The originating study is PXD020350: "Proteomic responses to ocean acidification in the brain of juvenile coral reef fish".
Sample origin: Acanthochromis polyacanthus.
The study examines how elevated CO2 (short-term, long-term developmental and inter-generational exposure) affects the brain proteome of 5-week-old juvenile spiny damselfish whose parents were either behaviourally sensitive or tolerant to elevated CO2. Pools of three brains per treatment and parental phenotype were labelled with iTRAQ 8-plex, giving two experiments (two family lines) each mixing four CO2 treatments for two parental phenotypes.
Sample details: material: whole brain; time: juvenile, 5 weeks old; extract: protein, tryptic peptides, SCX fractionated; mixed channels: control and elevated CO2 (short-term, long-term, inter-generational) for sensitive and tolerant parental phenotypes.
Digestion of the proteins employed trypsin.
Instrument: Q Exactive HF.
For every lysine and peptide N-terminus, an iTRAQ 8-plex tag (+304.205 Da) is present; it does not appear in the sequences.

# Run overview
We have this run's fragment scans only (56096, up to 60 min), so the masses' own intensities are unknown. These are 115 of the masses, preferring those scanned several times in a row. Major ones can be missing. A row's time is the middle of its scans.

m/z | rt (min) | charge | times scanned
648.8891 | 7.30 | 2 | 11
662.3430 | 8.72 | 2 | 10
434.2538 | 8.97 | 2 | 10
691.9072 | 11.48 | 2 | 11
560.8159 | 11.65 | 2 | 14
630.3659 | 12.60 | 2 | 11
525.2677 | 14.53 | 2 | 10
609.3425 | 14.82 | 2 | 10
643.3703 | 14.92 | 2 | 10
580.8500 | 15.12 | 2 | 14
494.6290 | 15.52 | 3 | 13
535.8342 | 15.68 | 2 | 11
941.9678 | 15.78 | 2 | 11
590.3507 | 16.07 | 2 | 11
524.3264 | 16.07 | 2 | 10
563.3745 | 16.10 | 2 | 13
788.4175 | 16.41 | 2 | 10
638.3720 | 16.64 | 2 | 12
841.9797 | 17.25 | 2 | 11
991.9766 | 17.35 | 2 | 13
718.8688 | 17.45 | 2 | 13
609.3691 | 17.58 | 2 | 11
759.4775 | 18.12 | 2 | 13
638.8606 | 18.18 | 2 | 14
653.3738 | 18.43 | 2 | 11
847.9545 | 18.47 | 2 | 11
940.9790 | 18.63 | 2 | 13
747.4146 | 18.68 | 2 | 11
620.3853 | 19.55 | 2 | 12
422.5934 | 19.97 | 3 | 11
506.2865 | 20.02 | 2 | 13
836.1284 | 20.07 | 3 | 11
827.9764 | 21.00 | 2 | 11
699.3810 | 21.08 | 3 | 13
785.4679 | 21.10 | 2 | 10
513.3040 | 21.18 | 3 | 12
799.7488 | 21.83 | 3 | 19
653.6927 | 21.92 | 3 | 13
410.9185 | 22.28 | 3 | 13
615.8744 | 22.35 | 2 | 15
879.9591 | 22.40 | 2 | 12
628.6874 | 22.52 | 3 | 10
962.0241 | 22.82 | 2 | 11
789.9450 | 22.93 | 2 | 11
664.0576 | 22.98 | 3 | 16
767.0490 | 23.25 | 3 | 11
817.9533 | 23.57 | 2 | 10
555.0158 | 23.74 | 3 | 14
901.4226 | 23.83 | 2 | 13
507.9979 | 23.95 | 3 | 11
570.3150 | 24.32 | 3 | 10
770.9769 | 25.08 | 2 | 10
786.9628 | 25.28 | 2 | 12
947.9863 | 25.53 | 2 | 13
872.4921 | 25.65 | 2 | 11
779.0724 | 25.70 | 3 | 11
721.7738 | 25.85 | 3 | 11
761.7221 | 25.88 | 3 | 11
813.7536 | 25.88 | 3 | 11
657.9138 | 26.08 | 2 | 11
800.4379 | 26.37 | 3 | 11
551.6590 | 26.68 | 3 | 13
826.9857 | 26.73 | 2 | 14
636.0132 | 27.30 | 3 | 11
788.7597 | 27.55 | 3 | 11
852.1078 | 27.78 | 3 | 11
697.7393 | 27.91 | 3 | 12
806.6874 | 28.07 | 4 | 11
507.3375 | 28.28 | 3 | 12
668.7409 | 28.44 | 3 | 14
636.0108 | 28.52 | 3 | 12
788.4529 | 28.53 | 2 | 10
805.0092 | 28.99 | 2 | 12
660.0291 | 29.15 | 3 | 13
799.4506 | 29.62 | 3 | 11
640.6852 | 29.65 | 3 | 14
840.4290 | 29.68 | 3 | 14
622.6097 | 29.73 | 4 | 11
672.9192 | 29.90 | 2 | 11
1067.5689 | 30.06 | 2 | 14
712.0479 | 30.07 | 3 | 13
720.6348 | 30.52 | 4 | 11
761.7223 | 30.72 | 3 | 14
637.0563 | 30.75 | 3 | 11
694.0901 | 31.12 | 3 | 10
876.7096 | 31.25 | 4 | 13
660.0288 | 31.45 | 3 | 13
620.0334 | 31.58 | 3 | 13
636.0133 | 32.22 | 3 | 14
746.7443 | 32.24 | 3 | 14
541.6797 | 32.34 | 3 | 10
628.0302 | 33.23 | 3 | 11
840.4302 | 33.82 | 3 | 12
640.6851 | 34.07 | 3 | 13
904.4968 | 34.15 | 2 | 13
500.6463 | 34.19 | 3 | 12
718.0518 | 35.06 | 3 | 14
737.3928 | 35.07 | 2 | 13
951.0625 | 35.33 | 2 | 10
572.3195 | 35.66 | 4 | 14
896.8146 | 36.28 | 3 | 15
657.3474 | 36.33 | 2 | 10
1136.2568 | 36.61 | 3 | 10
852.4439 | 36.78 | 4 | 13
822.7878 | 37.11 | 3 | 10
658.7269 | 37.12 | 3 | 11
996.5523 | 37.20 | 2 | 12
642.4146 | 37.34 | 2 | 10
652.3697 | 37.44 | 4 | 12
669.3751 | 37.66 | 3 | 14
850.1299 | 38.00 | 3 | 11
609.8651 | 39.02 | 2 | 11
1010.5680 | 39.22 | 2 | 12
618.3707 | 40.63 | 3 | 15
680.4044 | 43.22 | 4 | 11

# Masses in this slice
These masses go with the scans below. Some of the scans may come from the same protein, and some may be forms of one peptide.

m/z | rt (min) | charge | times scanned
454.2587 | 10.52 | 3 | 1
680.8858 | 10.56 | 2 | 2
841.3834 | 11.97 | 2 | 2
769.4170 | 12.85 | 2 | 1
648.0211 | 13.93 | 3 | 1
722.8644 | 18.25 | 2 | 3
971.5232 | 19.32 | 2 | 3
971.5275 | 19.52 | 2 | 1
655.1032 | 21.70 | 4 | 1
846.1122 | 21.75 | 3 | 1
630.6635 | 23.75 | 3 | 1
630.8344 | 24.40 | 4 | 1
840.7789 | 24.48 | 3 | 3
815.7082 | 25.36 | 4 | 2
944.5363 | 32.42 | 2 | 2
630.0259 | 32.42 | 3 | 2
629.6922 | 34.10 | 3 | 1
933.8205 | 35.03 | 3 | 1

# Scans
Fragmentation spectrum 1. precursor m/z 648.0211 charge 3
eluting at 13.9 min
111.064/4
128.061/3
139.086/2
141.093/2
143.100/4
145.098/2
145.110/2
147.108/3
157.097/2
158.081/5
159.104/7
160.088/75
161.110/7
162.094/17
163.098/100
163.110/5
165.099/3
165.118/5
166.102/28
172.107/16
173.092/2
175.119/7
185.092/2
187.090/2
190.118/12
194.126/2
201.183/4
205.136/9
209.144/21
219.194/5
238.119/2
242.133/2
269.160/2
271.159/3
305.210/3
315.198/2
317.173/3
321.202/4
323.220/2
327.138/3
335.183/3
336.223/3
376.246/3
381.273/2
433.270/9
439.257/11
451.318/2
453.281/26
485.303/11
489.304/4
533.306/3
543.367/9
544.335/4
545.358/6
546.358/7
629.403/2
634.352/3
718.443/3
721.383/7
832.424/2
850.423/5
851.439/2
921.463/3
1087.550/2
Interpretation: QITATTTAESTSSLAR
Confidence: probable, 90%
From: Microtubule-associated protein 1Aa (A0A3Q1ES06)
Ion assignments: 175.119 y1, 305.210 tag ion, 433.270 b1, 533.306 y5, 546.358 b2, 629.403 b3-H2O, 634.352 y6, 718.443 b4, 721.383 y7, 832.424 y8-H2O, 850.423 y8, 921.463 y9

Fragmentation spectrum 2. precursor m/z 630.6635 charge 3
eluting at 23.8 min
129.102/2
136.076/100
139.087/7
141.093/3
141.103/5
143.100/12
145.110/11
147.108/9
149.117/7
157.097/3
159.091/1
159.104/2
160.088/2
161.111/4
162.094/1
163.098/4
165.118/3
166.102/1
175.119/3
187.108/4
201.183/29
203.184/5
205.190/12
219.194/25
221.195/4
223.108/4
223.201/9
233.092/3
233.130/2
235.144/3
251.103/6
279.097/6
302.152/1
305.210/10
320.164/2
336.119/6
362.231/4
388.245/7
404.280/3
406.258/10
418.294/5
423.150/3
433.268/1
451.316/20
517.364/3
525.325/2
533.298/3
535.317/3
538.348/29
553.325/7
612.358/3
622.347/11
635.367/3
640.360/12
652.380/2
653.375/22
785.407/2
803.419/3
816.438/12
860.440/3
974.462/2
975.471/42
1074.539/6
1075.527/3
Interpretation: TFSYGDVYDSK
Confidence: secure, 99%
From: Microtubule-associated protein 1Aa (A0A3Q1ES06)
Ion assignments: 136.076 Imm-Y, 223.108 internal SY-CO, 233.092 internal SY-H2O, 251.103 internal SY, 279.097 internal YD, 305.210 tag ion, 336.119 internal YGD, 406.258 b1, 423.150 internal SYGD, 451.316 y1, 525.325 a2, 535.317 b2-H2O, 538.348 y2, 553.325 b2, 612.358 a3, 622.347 b3-H2O, 635.367 y3-H2O, 640.360 b3, 653.375 y3, 785.407 b4-H2O, 803.419 b4, 816.438 y4, 860.440 b5, 975.471 b6, 1074.539 b7

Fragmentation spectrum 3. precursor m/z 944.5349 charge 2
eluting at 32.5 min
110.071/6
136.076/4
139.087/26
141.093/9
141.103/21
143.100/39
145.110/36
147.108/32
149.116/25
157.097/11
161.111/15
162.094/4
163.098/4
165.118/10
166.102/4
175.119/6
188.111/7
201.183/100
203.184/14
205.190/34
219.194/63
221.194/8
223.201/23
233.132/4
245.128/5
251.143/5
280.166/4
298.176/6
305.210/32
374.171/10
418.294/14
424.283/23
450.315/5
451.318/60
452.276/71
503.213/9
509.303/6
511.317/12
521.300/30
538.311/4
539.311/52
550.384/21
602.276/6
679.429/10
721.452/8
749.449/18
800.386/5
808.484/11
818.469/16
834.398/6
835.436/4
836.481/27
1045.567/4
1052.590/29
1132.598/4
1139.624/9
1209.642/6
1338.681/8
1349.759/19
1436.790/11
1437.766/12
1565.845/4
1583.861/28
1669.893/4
Interpretation: FSPLSPFEEVK
Confidence: secure, 99%
From: Microtubule-associated protein 1Aa (A0A3Q1ES06)
Ion assignments: 280.166 internal SPL-H2O, 298.176 internal SPL, 305.210 tag ion, 374.171 internal PFE, 424.283 a1, 451.318 y1, 452.276 b1, 503.213 internal PFEE, 511.317 a2, 521.300 b2-H2O, 539.311 b2, 550.384 y2, 602.276 internal PFEEV, 679.429 y3, 721.452 a4, 749.449 b4, 808.484 a5, 818.469 b5-H2O, 836.481 b5, 1052.590 y6, 1139.624 y7, 1209.642 b8, 1338.681 b9, 1349.759 y9, 1436.790 y10, 1437.766 b10

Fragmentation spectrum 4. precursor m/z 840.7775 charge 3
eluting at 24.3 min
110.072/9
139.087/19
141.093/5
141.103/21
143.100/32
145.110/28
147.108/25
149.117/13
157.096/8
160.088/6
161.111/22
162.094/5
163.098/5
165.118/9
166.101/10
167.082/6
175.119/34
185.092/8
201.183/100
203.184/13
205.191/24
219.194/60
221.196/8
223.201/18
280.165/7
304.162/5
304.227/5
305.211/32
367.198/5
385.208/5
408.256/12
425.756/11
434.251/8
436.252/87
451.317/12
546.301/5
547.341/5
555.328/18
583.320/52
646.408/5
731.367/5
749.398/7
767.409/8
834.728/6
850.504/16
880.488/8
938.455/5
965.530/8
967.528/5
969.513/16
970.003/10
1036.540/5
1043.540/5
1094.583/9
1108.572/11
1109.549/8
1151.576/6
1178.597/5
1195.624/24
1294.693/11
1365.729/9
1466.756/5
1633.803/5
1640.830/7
Interpretation: MFPSLSSTAVTEDKNER
Confidence: secure, 99%
From: Microtubule-associated protein 1Aa (A0A3Q1ES06)
Ion assignments: 175.119 y1, 304.162 y2, 305.211 tag ion, 385.208 internal PSLS, 408.256 a1, 425.756 y4++, 436.252 b1, 555.328 a2, 583.320 b2, 749.398 b4-H2O, 767.409 b4, 850.504 y4, 880.488 b5, 965.530 y5, 967.528 b6, 969.513 y15++, 1036.540 b7-H2O, 1043.540 b14-NH3++, 1094.583 y6, 1178.597 y7-NH3, 1195.624 y7, 1294.693 y8, 1365.729 y9, 1466.756 y10, 1640.830 y12

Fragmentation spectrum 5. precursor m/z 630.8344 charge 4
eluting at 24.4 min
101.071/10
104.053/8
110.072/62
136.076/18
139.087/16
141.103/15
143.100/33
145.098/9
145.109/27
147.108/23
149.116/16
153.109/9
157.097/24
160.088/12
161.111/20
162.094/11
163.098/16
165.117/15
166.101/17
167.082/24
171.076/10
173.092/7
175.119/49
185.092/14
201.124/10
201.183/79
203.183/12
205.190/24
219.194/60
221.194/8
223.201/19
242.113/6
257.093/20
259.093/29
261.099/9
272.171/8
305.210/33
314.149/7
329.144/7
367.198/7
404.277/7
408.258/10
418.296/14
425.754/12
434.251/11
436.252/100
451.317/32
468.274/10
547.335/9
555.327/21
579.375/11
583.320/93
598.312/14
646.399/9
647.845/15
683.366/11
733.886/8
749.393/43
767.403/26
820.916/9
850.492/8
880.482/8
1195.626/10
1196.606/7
Same neutral mass as scan 4, at another charge and at about the same time. Shared peaks include scan 4's b1, b2, b4, b5, y1, y4, y4++ and y7.
Interpretation: MFPSLSSTAVTEDKNER
Confidence: secure, 99%
From: Microtubule-associated protein 1Aa (A0A3Q1ES06)
Ion assignments: 104.053 Imm-M, 175.119 y1, 305.210 tag ion, 408.258 a1, 425.754 y4++, 436.252 b1, 555.327 a2, 583.320 b2, 598.312 y7++, 647.845 y8++, 683.366 y9++, 733.886 y10++, 749.393 b4-H2O, 767.403 b4, 820.916 y12++, 850.492 y4, 880.482 b5, 1195.626 y7

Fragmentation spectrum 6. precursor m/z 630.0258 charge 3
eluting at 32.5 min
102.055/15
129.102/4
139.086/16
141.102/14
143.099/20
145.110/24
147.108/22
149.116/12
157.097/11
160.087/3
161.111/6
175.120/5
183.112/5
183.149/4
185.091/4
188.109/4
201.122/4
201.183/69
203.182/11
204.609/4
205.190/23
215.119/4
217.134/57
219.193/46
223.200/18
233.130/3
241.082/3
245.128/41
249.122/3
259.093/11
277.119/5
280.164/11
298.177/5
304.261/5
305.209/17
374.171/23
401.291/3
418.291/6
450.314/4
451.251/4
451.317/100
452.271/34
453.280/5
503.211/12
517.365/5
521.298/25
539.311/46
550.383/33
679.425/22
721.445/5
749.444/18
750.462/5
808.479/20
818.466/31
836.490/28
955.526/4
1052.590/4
Same neutral mass as scan 3, in a different charge state and at about the same time. The peaks in common include scan 3's b2, b4, b5, y1, y2, y3 and y6.
Interpretation: FSPLSPFEEVK
Confidence: secure, 99%
From: Microtubule-associated protein 1Aa (A0A3Q1ES06)
Ion assignments: 102.055 Imm-E, 280.164 internal SPL-H2O, 298.177 internal SPL, 305.209 tag ion, 374.171 internal PFE, 451.317 y1, 503.211 internal PFEE, 521.298 b2-H2O, 539.311 b2, 550.383 y2, 679.425 y3, 749.444 b4, 808.479 y4, 818.466 b5-H2O, 836.490 b5, 955.526 y5, 1052.590 y6

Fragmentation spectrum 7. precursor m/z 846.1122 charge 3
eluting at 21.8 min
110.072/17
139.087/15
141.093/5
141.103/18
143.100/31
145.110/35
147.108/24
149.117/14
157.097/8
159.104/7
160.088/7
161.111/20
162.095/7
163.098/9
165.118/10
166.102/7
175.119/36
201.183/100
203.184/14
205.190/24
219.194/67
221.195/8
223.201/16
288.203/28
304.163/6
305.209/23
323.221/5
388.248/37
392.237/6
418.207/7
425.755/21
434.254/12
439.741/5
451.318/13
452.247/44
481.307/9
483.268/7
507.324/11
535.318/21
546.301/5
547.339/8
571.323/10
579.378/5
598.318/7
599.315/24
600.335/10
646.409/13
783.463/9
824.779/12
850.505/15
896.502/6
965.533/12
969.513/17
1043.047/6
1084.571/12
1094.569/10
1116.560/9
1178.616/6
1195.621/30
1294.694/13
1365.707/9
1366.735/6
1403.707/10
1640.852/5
Relative to scan 4, the neutral mass is about 16.00 Da heavier. Shared peaks include that scan's y4++, y5, y6, y7, y8, y9, y12 and y15++. Moved by the same mass: scan 4's b1 to 452.247, b2 to 599.315, b5 to 896.502.
Interpretation: M(ox)FPSLSSTAVTEDKNER
Confidence: secure, 99%
From: Microtubule-associated protein 1Aa (A0A3Q1ES06)
Ion assignments: 175.119 y1, 304.163 y2, 418.207 y3, 425.755 y4++, 452.247 b1, 483.268 y5++, 535.318 b2-CH4SO, 571.323 a2, 598.318 y7++, 599.315 b2, 824.779 prec-CH4SO+++, 850.505 y4, 896.502 b5, 965.533 y5, 969.513 y15++, 1043.047 y16++, 1094.569 y6, 1178.616 y7-NH3, 1195.621 y7, 1294.694 y8, 1365.707 y9, 1640.852 y12

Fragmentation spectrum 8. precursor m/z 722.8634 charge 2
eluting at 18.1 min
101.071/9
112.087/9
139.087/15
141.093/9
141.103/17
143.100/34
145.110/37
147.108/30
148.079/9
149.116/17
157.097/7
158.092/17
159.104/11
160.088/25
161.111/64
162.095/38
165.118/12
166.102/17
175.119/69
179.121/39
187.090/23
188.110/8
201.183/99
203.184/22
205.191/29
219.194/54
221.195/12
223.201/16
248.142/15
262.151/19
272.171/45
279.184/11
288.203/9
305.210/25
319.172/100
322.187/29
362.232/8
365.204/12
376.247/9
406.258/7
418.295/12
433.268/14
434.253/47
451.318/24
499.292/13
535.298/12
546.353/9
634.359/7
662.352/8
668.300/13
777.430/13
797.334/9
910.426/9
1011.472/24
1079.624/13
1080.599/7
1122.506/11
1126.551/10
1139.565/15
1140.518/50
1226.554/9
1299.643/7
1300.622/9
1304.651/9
Interpretation: ETIEFSDGSR
Confidence: secure, 99%
From: Microtubule-associated protein 1Aa (A0A3Q1ES06)
Ion assignments: 112.087 Imm-R-NH3, 158.092 y1-NH3, 175.119 y1, 262.151 y2, 305.210 tag ion, 319.172 y3, 406.258 a1, 434.253 b1, 535.298 b2, 668.300 y6, 777.430 b4, 797.334 y7, 910.426 y8, 1011.472 y9, 1126.551 b7

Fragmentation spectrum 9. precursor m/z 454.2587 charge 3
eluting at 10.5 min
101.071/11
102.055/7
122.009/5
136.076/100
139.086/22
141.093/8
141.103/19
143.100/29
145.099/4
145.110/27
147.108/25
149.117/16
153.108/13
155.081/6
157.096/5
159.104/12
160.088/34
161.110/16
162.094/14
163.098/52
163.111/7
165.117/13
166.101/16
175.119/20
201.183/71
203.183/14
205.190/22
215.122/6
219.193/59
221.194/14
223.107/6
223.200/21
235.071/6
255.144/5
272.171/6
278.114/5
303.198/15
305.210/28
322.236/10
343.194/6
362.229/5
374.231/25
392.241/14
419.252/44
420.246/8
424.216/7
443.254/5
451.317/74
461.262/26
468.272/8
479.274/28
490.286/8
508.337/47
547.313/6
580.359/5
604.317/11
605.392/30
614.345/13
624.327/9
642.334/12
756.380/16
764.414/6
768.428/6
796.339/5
Interpretation: SSYNPGK
Confidence: secure, 99%
From: Microtubule-associated protein 1Aa (A0A3Q1ES06)
Ion assignments: 136.076 Imm-Y, 303.198 y3++, 305.210 tag ion, 392.241 b1, 451.317 y1, 461.262 b2-H2O, 479.274 b2, 508.337 y2, 605.392 y3, 614.345 a3, 624.327 b3-H2O, 642.334 b3, 756.380 b4

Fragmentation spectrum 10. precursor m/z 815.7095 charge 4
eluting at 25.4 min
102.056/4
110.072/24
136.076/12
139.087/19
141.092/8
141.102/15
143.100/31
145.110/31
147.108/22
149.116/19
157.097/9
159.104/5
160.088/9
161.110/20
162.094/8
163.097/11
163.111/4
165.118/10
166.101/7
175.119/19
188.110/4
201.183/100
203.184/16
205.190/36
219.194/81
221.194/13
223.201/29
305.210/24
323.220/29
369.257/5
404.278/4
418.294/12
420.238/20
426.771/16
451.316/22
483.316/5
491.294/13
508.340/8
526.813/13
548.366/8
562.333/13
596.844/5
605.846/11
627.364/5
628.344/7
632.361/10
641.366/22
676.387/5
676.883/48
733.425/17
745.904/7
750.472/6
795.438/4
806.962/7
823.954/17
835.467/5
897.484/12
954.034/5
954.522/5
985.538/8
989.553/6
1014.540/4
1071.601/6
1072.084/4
Interpretation: DKEAASAALFGVTSSPRPDIEGK as its M+1 isotope
Confidence: secure, 99%
From: Microtubule-associated protein 1Aa (A0A3Q1ES06)
Ion assignments: 102.056 Imm-E, 305.210 tag ion, 420.238 b1, 426.771 b2++, 451.316 y1, 491.294 b3++, 508.340 y2, 526.813 b4++, 562.333 b5++, 596.844 b6-H2O++, 605.846 b6++, 632.361 b7-H2O++, 641.366 b7++, 676.883 b8++, 733.425 b9++, 745.904 y11++, 750.472 y4, 795.438 y12++, 806.962 b10++, 823.954 y13++, 835.467 b11++, 897.484 y14++, 954.034 y15++, 989.553 y16++

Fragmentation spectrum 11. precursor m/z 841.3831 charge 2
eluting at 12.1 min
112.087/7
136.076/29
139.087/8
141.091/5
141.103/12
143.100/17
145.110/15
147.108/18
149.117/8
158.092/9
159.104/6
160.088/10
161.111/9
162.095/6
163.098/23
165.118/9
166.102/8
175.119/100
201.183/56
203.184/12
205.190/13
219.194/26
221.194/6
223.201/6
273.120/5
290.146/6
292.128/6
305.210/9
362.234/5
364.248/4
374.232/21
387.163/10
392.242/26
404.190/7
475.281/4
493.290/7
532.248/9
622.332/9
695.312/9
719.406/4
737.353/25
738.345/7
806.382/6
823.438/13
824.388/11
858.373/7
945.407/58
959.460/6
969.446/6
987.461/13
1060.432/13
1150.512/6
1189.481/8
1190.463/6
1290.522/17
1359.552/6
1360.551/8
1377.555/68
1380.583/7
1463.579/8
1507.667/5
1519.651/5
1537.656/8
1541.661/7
Interpretation: STEDSYYQNDR
Confidence: secure, 99%
From: Microtubule-associated protein 1Aa (A0A3Q1ES06)
Ion assignments: 112.087 Imm-R-NH3, 136.076 Imm-Y, 158.092 y1-NH3, 175.119 y1, 273.120 y2-NH3, 290.146 y2, 292.128 internal YQ, 305.210 tag ion, 364.248 a1, 387.163 y3-NH3, 392.242 b1, 404.190 y3, 475.281 b2-H2O, 493.290 b2, 532.248 y4, 622.332 b3, 695.312 y5, 737.353 b4, 806.382 b5-H2O, 824.388 b5, 858.373 y6, 945.407 y7, 959.460 a6, 969.446 b6-H2O, 987.461 b6, 1060.432 y8, 1150.512 b7, 1189.481 y9, 1290.522 y10, 1507.667 b10

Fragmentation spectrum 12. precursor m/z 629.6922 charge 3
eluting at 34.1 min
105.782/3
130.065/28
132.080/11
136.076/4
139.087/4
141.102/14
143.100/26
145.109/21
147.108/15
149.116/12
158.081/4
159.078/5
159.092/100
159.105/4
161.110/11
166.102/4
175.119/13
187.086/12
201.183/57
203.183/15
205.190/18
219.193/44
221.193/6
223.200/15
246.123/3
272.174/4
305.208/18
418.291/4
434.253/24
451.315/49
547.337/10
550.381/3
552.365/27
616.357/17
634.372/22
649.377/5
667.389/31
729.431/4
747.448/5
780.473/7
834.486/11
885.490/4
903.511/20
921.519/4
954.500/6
Interpretation: ELSISSWLDTK
Confidence: secure, 99%
From: Microtubule-associated protein 1Aa (A0A3Q1ES06)
Ion assignments: 159.092 Imm-W, 434.253 b1, 451.315 y1, 547.337 b2, 552.365 y2, 616.357 b3-H2O, 634.372 b3, 649.377 y3-H2O, 667.389 y3, 747.448 b4, 780.473 y4, 834.486 b5, 903.511 b6-H2O, 921.519 b6

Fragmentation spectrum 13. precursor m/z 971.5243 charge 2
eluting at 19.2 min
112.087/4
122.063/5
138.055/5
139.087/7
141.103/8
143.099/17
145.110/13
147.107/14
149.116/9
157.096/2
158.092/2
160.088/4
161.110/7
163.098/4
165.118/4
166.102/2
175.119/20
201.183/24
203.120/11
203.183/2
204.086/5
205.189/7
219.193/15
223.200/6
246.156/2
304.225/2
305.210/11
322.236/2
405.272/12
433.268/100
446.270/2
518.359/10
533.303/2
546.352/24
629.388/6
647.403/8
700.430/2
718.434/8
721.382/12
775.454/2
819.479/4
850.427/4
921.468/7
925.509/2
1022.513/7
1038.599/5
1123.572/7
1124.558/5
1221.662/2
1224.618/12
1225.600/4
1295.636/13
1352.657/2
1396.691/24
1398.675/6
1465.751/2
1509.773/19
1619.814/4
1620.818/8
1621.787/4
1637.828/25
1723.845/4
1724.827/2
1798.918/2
Same neutral mass as scan 1, at another charge, but 5 min later. Shared peaks include scan 1's b1, b2, b4, y1, y5, y7, y8 and y9.
Interpretation: QITATTTAESTSSLAR
Confidence: secure, 99%
From: Microtubule-associated protein 1Aa (A0A3Q1ES06)
Ion assignments: 112.087 Imm-R-NH3, 158.092 y1-NH3, 175.119 y1, 246.156 y2, 305.210 tag ion, 405.272 a1, 433.268 b1, 446.270 y4, 518.359 a2, 533.303 y5, 546.352 b2, 629.388 b3-H2O, 647.403 b3, 700.430 b4-H2O, 718.434 b4, 721.382 y7, 819.479 b5, 850.427 y8, 921.468 y9, 1022.513 y10, 1123.572 y11, 1221.662 b9, 1224.618 y12, 1295.636 y13, 1396.691 y14, 1509.773 y15

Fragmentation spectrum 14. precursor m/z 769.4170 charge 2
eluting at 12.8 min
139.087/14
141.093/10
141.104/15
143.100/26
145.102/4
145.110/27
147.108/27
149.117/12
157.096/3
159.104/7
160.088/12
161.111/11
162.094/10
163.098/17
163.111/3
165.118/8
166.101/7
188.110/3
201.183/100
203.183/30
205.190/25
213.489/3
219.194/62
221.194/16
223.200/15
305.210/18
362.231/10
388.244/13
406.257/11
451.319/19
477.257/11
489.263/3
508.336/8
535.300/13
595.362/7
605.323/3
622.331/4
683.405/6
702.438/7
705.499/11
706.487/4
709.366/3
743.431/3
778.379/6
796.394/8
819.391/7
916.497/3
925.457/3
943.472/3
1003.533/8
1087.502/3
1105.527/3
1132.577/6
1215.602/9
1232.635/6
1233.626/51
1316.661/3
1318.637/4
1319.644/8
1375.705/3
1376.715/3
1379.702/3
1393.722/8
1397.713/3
Interpretation: TESSSFSGK
Confidence: probable, 90%
From: Microtubule-associated protein 1Aa (A0A3Q1ES06)
Ion assignments: 305.210 tag ion, 406.257 b1, 451.319 y1, 508.336 y2, 535.300 b2, 595.362 y3, 622.331 b3, 709.366 b4, 778.379 b5-H2O, 796.394 b5, 916.497 y6, 925.457 b6-H2O, 943.472 b6, 1003.533 y7, 1087.502 b8, 1132.577 y8

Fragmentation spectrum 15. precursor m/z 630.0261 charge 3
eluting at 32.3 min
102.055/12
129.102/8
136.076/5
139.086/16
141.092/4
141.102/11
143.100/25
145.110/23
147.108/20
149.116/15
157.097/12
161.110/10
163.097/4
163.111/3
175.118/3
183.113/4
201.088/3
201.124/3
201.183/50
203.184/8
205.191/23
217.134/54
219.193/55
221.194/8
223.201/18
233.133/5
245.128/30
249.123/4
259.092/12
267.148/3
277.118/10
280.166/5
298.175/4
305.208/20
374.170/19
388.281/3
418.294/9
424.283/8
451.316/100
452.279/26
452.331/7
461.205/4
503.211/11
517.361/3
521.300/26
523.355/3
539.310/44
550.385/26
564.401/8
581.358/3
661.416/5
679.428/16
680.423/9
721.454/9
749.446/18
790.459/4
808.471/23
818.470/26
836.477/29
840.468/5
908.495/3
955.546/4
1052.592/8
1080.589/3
Same precursor as scan 6 and at about the same time. Recurring here: scan 6's b4, b5, y1, y2, y3, y4, y5 and y6.
Interpretation: FSPLSPFEEVK
Confidence: secure, 99%
From: Microtubule-associated protein 1Aa (A0A3Q1ES06)
Ion assignments: 102.055 Imm-E, 280.166 internal SPL-H2O, 298.175 internal SPL, 374.170 internal PFE, 424.283 a1, 451.316 y1, 452.279 b1, 503.211 internal PFEE, 521.300 b2-H2O, 539.310 b2, 550.385 y2, 661.416 y3-H2O, 679.428 y3, 721.454 a4, 749.446 b4, 790.459 y4-H2O, 808.471 y4, 818.470 b5-H2O, 836.477 b5, 955.546 y5, 1052.592 y6, 1080.589 b7

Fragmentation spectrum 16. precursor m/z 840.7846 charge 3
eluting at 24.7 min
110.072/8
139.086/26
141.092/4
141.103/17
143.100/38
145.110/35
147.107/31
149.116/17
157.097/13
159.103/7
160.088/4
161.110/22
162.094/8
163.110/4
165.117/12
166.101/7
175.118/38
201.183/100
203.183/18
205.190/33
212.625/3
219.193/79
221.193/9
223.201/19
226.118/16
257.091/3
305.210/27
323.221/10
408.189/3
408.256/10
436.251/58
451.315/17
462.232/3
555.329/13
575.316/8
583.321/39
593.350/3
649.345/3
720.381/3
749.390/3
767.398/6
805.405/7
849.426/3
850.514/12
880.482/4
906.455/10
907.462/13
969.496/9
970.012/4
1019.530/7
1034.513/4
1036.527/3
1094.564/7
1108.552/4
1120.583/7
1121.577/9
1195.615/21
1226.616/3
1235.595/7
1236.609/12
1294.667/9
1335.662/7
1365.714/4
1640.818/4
Same precursor as scan 4 and at about the same time. Shared peaks include that scan's y1, y4, y6, y7, y8, y9, y12 and y15++.
Interpretation: MFPSLSSTAVTEDKNER
Confidence: probable, 90%
From: Microtubule-associated protein 1Aa (A0A3Q1ES06)
Ion assignments: 175.118 y1, 305.210 tag ion, 408.256 a1, 436.251 b1, 555.329 a2, 583.321 b2, 749.390 b4-H2O, 767.398 b4, 850.514 y4, 880.482 b5, 969.496 y15++, 1034.513 y16-NH3++, 1036.527 b7-H2O, 1094.564 y6, 1195.615 y7, 1226.616 b9, 1294.667 y8, 1365.714 y9, 1640.818 y12

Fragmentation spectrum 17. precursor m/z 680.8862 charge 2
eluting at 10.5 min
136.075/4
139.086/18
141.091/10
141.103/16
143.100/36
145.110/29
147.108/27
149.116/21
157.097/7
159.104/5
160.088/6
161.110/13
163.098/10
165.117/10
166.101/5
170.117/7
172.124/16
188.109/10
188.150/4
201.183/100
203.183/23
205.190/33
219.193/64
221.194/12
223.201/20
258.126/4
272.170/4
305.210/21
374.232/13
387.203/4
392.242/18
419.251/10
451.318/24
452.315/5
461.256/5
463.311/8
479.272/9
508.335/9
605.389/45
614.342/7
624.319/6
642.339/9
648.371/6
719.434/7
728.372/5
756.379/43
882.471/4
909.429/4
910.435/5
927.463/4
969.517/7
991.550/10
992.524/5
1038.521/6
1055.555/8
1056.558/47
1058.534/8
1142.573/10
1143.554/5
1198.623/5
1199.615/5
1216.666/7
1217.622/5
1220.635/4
Same neutral mass as scan 9, in a different charge state and at about the same time. The peaks in common include scan 9's b1, b2, b3, b4, y1, y2 and y3.
Interpretation: SSYNPGK
Confidence: secure, 99%
From: Microtubule-associated protein 1Aa (A0A3Q1ES06)
Ion assignments: 136.075 Imm-Y, 305.210 tag ion, 392.242 b1, 451.318 y1, 461.256 b2-H2O, 479.272 b2, 508.335 y2, 605.389 y3, 614.342 a3, 624.319 b3-H2O, 642.339 b3, 719.434 y4, 756.379 b4, 910.435 b6, 969.517 y6

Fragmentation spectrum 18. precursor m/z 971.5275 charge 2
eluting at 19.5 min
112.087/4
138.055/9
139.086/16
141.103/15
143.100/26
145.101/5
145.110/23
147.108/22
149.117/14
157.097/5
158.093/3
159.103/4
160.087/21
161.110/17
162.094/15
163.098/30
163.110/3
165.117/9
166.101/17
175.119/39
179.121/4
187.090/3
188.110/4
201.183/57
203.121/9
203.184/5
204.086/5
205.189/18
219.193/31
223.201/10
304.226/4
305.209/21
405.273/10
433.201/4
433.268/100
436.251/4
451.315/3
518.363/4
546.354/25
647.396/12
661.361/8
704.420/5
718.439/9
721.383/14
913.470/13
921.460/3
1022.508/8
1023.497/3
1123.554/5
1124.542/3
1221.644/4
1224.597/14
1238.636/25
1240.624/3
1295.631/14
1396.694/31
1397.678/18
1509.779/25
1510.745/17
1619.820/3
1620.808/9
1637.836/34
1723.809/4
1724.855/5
Same neutral mass as scan 1, at another charge, but 6 min later. Shared peaks include that scan's b1, b2, b4, y1, y7 and y9.
Interpretation: QITATTTAESTSSLAR
Confidence: probable, 90%
From: Microtubule-associated protein 1Aa (A0A3Q1ES06)
Ion assignments: 112.087 Imm-R-NH3, 158.093 y1-NH3, 175.119 y1, 305.209 tag ion, 405.273 a1, 433.268 b1, 518.363 a2, 546.354 b2, 647.396 b3, 718.439 b4, 721.383 y7, 921.460 y9, 1022.508 y10, 1123.554 y11, 1221.644 b9, 1224.597 y12, 1295.631 y13, 1396.694 y14, 1509.779 y15

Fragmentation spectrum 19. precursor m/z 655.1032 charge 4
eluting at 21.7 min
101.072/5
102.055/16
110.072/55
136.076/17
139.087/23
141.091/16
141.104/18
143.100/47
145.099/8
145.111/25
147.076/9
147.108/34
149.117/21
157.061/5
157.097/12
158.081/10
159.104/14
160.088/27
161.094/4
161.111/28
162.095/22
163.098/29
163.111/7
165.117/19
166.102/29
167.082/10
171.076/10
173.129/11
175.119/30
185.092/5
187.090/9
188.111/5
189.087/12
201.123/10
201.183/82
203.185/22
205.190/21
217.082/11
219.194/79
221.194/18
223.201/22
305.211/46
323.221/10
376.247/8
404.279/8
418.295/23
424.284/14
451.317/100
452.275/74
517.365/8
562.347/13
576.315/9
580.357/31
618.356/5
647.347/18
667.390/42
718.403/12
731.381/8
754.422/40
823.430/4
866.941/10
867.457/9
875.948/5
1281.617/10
Interpretation: FPSVADRPEASTTSLSSEK
Confidence: probable, 90%
From: Microtubule-associated protein 1Aa (A0A3Q1ES06)
Ion assignments: 102.055 Imm-E, 305.211 tag ion, 424.284 a1, 451.317 y1, 452.275 b1, 562.347 y2-H2O, 580.357 y2, 618.356 b3-H2O, 667.390 y3, 731.381 b11++, 754.422 y4, 823.430 b13-H2O++, 866.941 b14-H2O++, 875.948 b14++

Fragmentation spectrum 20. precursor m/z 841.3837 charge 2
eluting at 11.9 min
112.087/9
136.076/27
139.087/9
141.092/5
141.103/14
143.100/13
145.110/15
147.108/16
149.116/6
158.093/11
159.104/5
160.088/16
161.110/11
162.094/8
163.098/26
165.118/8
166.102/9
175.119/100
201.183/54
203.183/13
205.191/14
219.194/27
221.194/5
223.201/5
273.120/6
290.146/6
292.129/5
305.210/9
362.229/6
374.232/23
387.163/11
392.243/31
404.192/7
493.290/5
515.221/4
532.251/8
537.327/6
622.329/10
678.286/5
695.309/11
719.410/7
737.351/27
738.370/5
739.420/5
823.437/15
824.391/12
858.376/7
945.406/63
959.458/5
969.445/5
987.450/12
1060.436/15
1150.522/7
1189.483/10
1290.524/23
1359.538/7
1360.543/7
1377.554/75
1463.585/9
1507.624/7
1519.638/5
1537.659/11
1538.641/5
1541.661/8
The same precursor as scan 11 and at about the same time. The peaks in common include that scan's y3, y4, y5, y6, y7, y8, y9 and y10.
Interpretation: STEDSYYQNDR
Confidence: secure, 99%
From: Microtubule-associated protein 1Aa (A0A3Q1ES06)
Ion assignments: 112.087 Imm-R-NH3, 136.076 Imm-Y, 158.093 y1-NH3, 175.119 y1, 273.120 y2-NH3, 290.146 y2, 292.129 internal YQ, 305.210 tag ion, 387.163 y3-NH3, 392.243 b1, 404.192 y3, 493.290 b2, 515.221 y4-NH3, 532.251 y4, 622.329 b3, 678.286 y5-NH3, 695.309 y5, 737.351 b4, 824.391 b5, 858.376 y6, 945.406 y7, 959.458 a6, 969.445 b6-H2O, 987.450 b6, 1060.436 y8, 1150.522 b7, 1189.483 y9, 1290.524 y10, 1507.624 b10

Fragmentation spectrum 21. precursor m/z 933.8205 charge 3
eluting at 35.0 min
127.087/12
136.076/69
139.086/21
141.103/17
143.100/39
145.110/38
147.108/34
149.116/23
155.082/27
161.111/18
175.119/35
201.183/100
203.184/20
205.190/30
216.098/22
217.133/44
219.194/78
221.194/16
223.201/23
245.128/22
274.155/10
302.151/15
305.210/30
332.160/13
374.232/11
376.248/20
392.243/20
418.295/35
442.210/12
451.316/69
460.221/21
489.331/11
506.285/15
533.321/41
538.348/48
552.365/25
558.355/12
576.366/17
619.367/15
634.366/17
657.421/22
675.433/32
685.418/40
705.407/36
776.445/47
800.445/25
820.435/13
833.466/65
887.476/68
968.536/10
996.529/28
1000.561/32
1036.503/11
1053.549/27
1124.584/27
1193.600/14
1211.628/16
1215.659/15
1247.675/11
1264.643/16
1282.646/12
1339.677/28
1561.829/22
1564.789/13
Interpretation: LDTAAGYGASAGPFSQLSDFSK as its M+1 isotope
Confidence: secure, 99%
From: Microtubule-associated protein 1Aa (A0A3Q1ES06)
Ion assignments: 127.087 internal GP-CO, 136.076 Imm-Y, 155.082 internal GP, 216.098 internal SQ, 217.133 internal PF-CO, 245.128 internal PF, 302.151 internal GPF, 305.210 tag ion, 332.160 internal PFS, 418.295 b1, 451.316 y1, 460.221 internal PFSQ, 533.321 b2, 538.348 y2, 634.366 b3, 685.418 y3, 705.407 b4, 776.445 b5, 800.445 y4, 833.466 b6, 887.476 y5, 968.536 a7, 996.529 b7, 1000.561 y6, 1053.549 b8, 1124.584 b9, 1193.600 b10-H2O, 1211.628 b10, 1215.659 y8, 1264.643 b11-H2O, 1282.646 b11, 1339.677 b12

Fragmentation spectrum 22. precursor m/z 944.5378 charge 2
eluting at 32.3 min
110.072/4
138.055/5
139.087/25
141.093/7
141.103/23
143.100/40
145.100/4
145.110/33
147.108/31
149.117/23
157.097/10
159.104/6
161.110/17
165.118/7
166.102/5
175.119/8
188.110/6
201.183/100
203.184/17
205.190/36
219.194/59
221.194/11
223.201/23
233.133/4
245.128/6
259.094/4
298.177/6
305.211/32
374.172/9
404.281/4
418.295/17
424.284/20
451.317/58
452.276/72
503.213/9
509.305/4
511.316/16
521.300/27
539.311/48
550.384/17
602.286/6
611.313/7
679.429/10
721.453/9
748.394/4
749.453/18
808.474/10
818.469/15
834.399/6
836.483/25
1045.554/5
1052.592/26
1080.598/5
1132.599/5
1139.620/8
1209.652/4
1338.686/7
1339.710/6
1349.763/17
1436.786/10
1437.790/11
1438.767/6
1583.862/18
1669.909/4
The same neutral mass as scan 15, in a different charge state and at about the same time. The peaks in common include that scan's b4, b5, b7, y1, y2, y3, y4 and y6.
Interpretation: FSPLSPFEEVK
Confidence: secure, 99%
From: Microtubule-associated protein 1Aa (A0A3Q1ES06)
Ion assignments: 298.177 internal SPL, 305.211 tag ion, 374.172 internal PFE, 424.284 a1, 451.317 y1, 452.276 b1, 503.213 internal PFEE, 511.316 a2, 521.300 b2-H2O, 539.311 b2, 550.384 y2, 679.429 y3, 721.453 a4, 749.453 b4, 808.474 y4, 818.469 b5-H2O, 836.483 b5, 1052.592 y6, 1080.598 b7, 1139.620 y7, 1209.652 b8, 1338.686 b9, 1349.763 y9, 1436.786 y10, 1437.790 y10 iso1

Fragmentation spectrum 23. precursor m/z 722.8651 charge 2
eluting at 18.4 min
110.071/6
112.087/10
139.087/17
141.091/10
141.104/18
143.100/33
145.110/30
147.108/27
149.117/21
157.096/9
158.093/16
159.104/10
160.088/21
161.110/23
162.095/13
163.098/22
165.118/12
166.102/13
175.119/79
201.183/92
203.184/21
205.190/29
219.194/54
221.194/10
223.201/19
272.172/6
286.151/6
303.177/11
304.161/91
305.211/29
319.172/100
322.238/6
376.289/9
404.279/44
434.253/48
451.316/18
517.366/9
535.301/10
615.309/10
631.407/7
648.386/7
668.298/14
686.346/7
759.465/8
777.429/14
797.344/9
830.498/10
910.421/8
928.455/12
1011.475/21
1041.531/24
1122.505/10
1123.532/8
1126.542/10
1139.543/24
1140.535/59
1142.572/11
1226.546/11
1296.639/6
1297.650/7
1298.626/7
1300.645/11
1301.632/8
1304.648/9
Same precursor as scan 8 and at about the same time. Recurring here: scan 8's b2, b4, y1, y3, y6, y7, y8 and y9.
Interpretation: ETIEFSDGSR
Confidence: secure, 99%
From: Microtubule-associated protein 1Aa (A0A3Q1ES06)
Ion assignments: 112.087 Imm-R-NH3, 158.093 y1-NH3, 175.119 y1, 305.211 tag ion, 319.172 y3, 434.253 b1, 535.301 b2, 648.386 b3, 668.298 y6, 777.429 b4, 797.344 y7, 910.421 y8, 1011.475 y9

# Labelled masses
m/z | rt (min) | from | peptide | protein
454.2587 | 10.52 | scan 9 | SSYNPGK | Microtubule-associated protein 1Aa (A0A3Q1ES06)
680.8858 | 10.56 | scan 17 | SSYNPGK | Microtubule-associated protein 1Aa (A0A3Q1ES06)
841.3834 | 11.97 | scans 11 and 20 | STEDSYYQNDR | Microtubule-associated protein 1Aa (A0A3Q1ES06)
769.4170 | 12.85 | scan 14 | TESSSFSGK | Microtubule-associated protein 1Aa (A0A3Q1ES06)
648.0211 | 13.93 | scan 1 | QITATTTAESTSSLAR | Microtubule-associated protein 1Aa (A0A3Q1ES06)
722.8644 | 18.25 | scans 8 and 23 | ETIEFSDGSR | Microtubule-associated protein 1Aa (A0A3Q1ES06)
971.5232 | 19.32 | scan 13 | QITATTTAESTSSLAR | Microtubule-associated protein 1Aa (A0A3Q1ES06)
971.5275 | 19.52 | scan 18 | QITATTTAESTSSLAR | Microtubule-associated protein 1Aa (A0A3Q1ES06)
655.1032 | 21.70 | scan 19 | FPSVADRPEASTTSLSSEK | Microtubule-associated protein 1Aa (A0A3Q1ES06)
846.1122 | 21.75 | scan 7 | M(ox)FPSLSSTAVTEDKNER | Microtubule-associated protein 1Aa (A0A3Q1ES06)
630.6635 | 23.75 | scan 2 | TFSYGDVYDSK | Microtubule-associated protein 1Aa (A0A3Q1ES06)
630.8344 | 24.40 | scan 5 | MFPSLSSTAVTEDKNER | Microtubule-associated protein 1Aa (A0A3Q1ES06)
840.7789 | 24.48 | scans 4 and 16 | MFPSLSSTAVTEDKNER | Microtubule-associated protein 1Aa (A0A3Q1ES06)
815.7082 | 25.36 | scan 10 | DKEAASAALFGVTSSPRPDIEGK as its M+1 isotope | Microtubule-associated protein 1Aa (A0A3Q1ES06)
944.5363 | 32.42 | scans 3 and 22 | FSPLSPFEEVK | Microtubule-associated protein 1Aa (A0A3Q1ES06)
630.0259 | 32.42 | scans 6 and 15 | FSPLSPFEEVK | Microtubule-associated protein 1Aa (A0A3Q1ES06)
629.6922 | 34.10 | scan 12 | ELSISSWLDTK | Microtubule-associated protein 1Aa (A0A3Q1ES06)
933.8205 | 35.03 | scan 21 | LDTAAGYGASAGPFSQLSDFSK as its M+1 isotope | Microtubule-associated protein 1Aa (A0A3Q1ES06)

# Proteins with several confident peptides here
- Scans 1, 2, 3, 4, 5, 6, 7, 8, 9, 10, 11, 12, 13, 14, 15, 16, 17, 18, 19, 20, 21, 22 and 23: 12 peptides of Microtubule-associated protein 1Aa (A0A3Q1ES06). These scans cover residues 1462-1472, 1519-1529, 1545-1573, 1718-1726, 1771-1781, 1884-1927, 1955-1999 and 2458-2464 of its 2601 residues.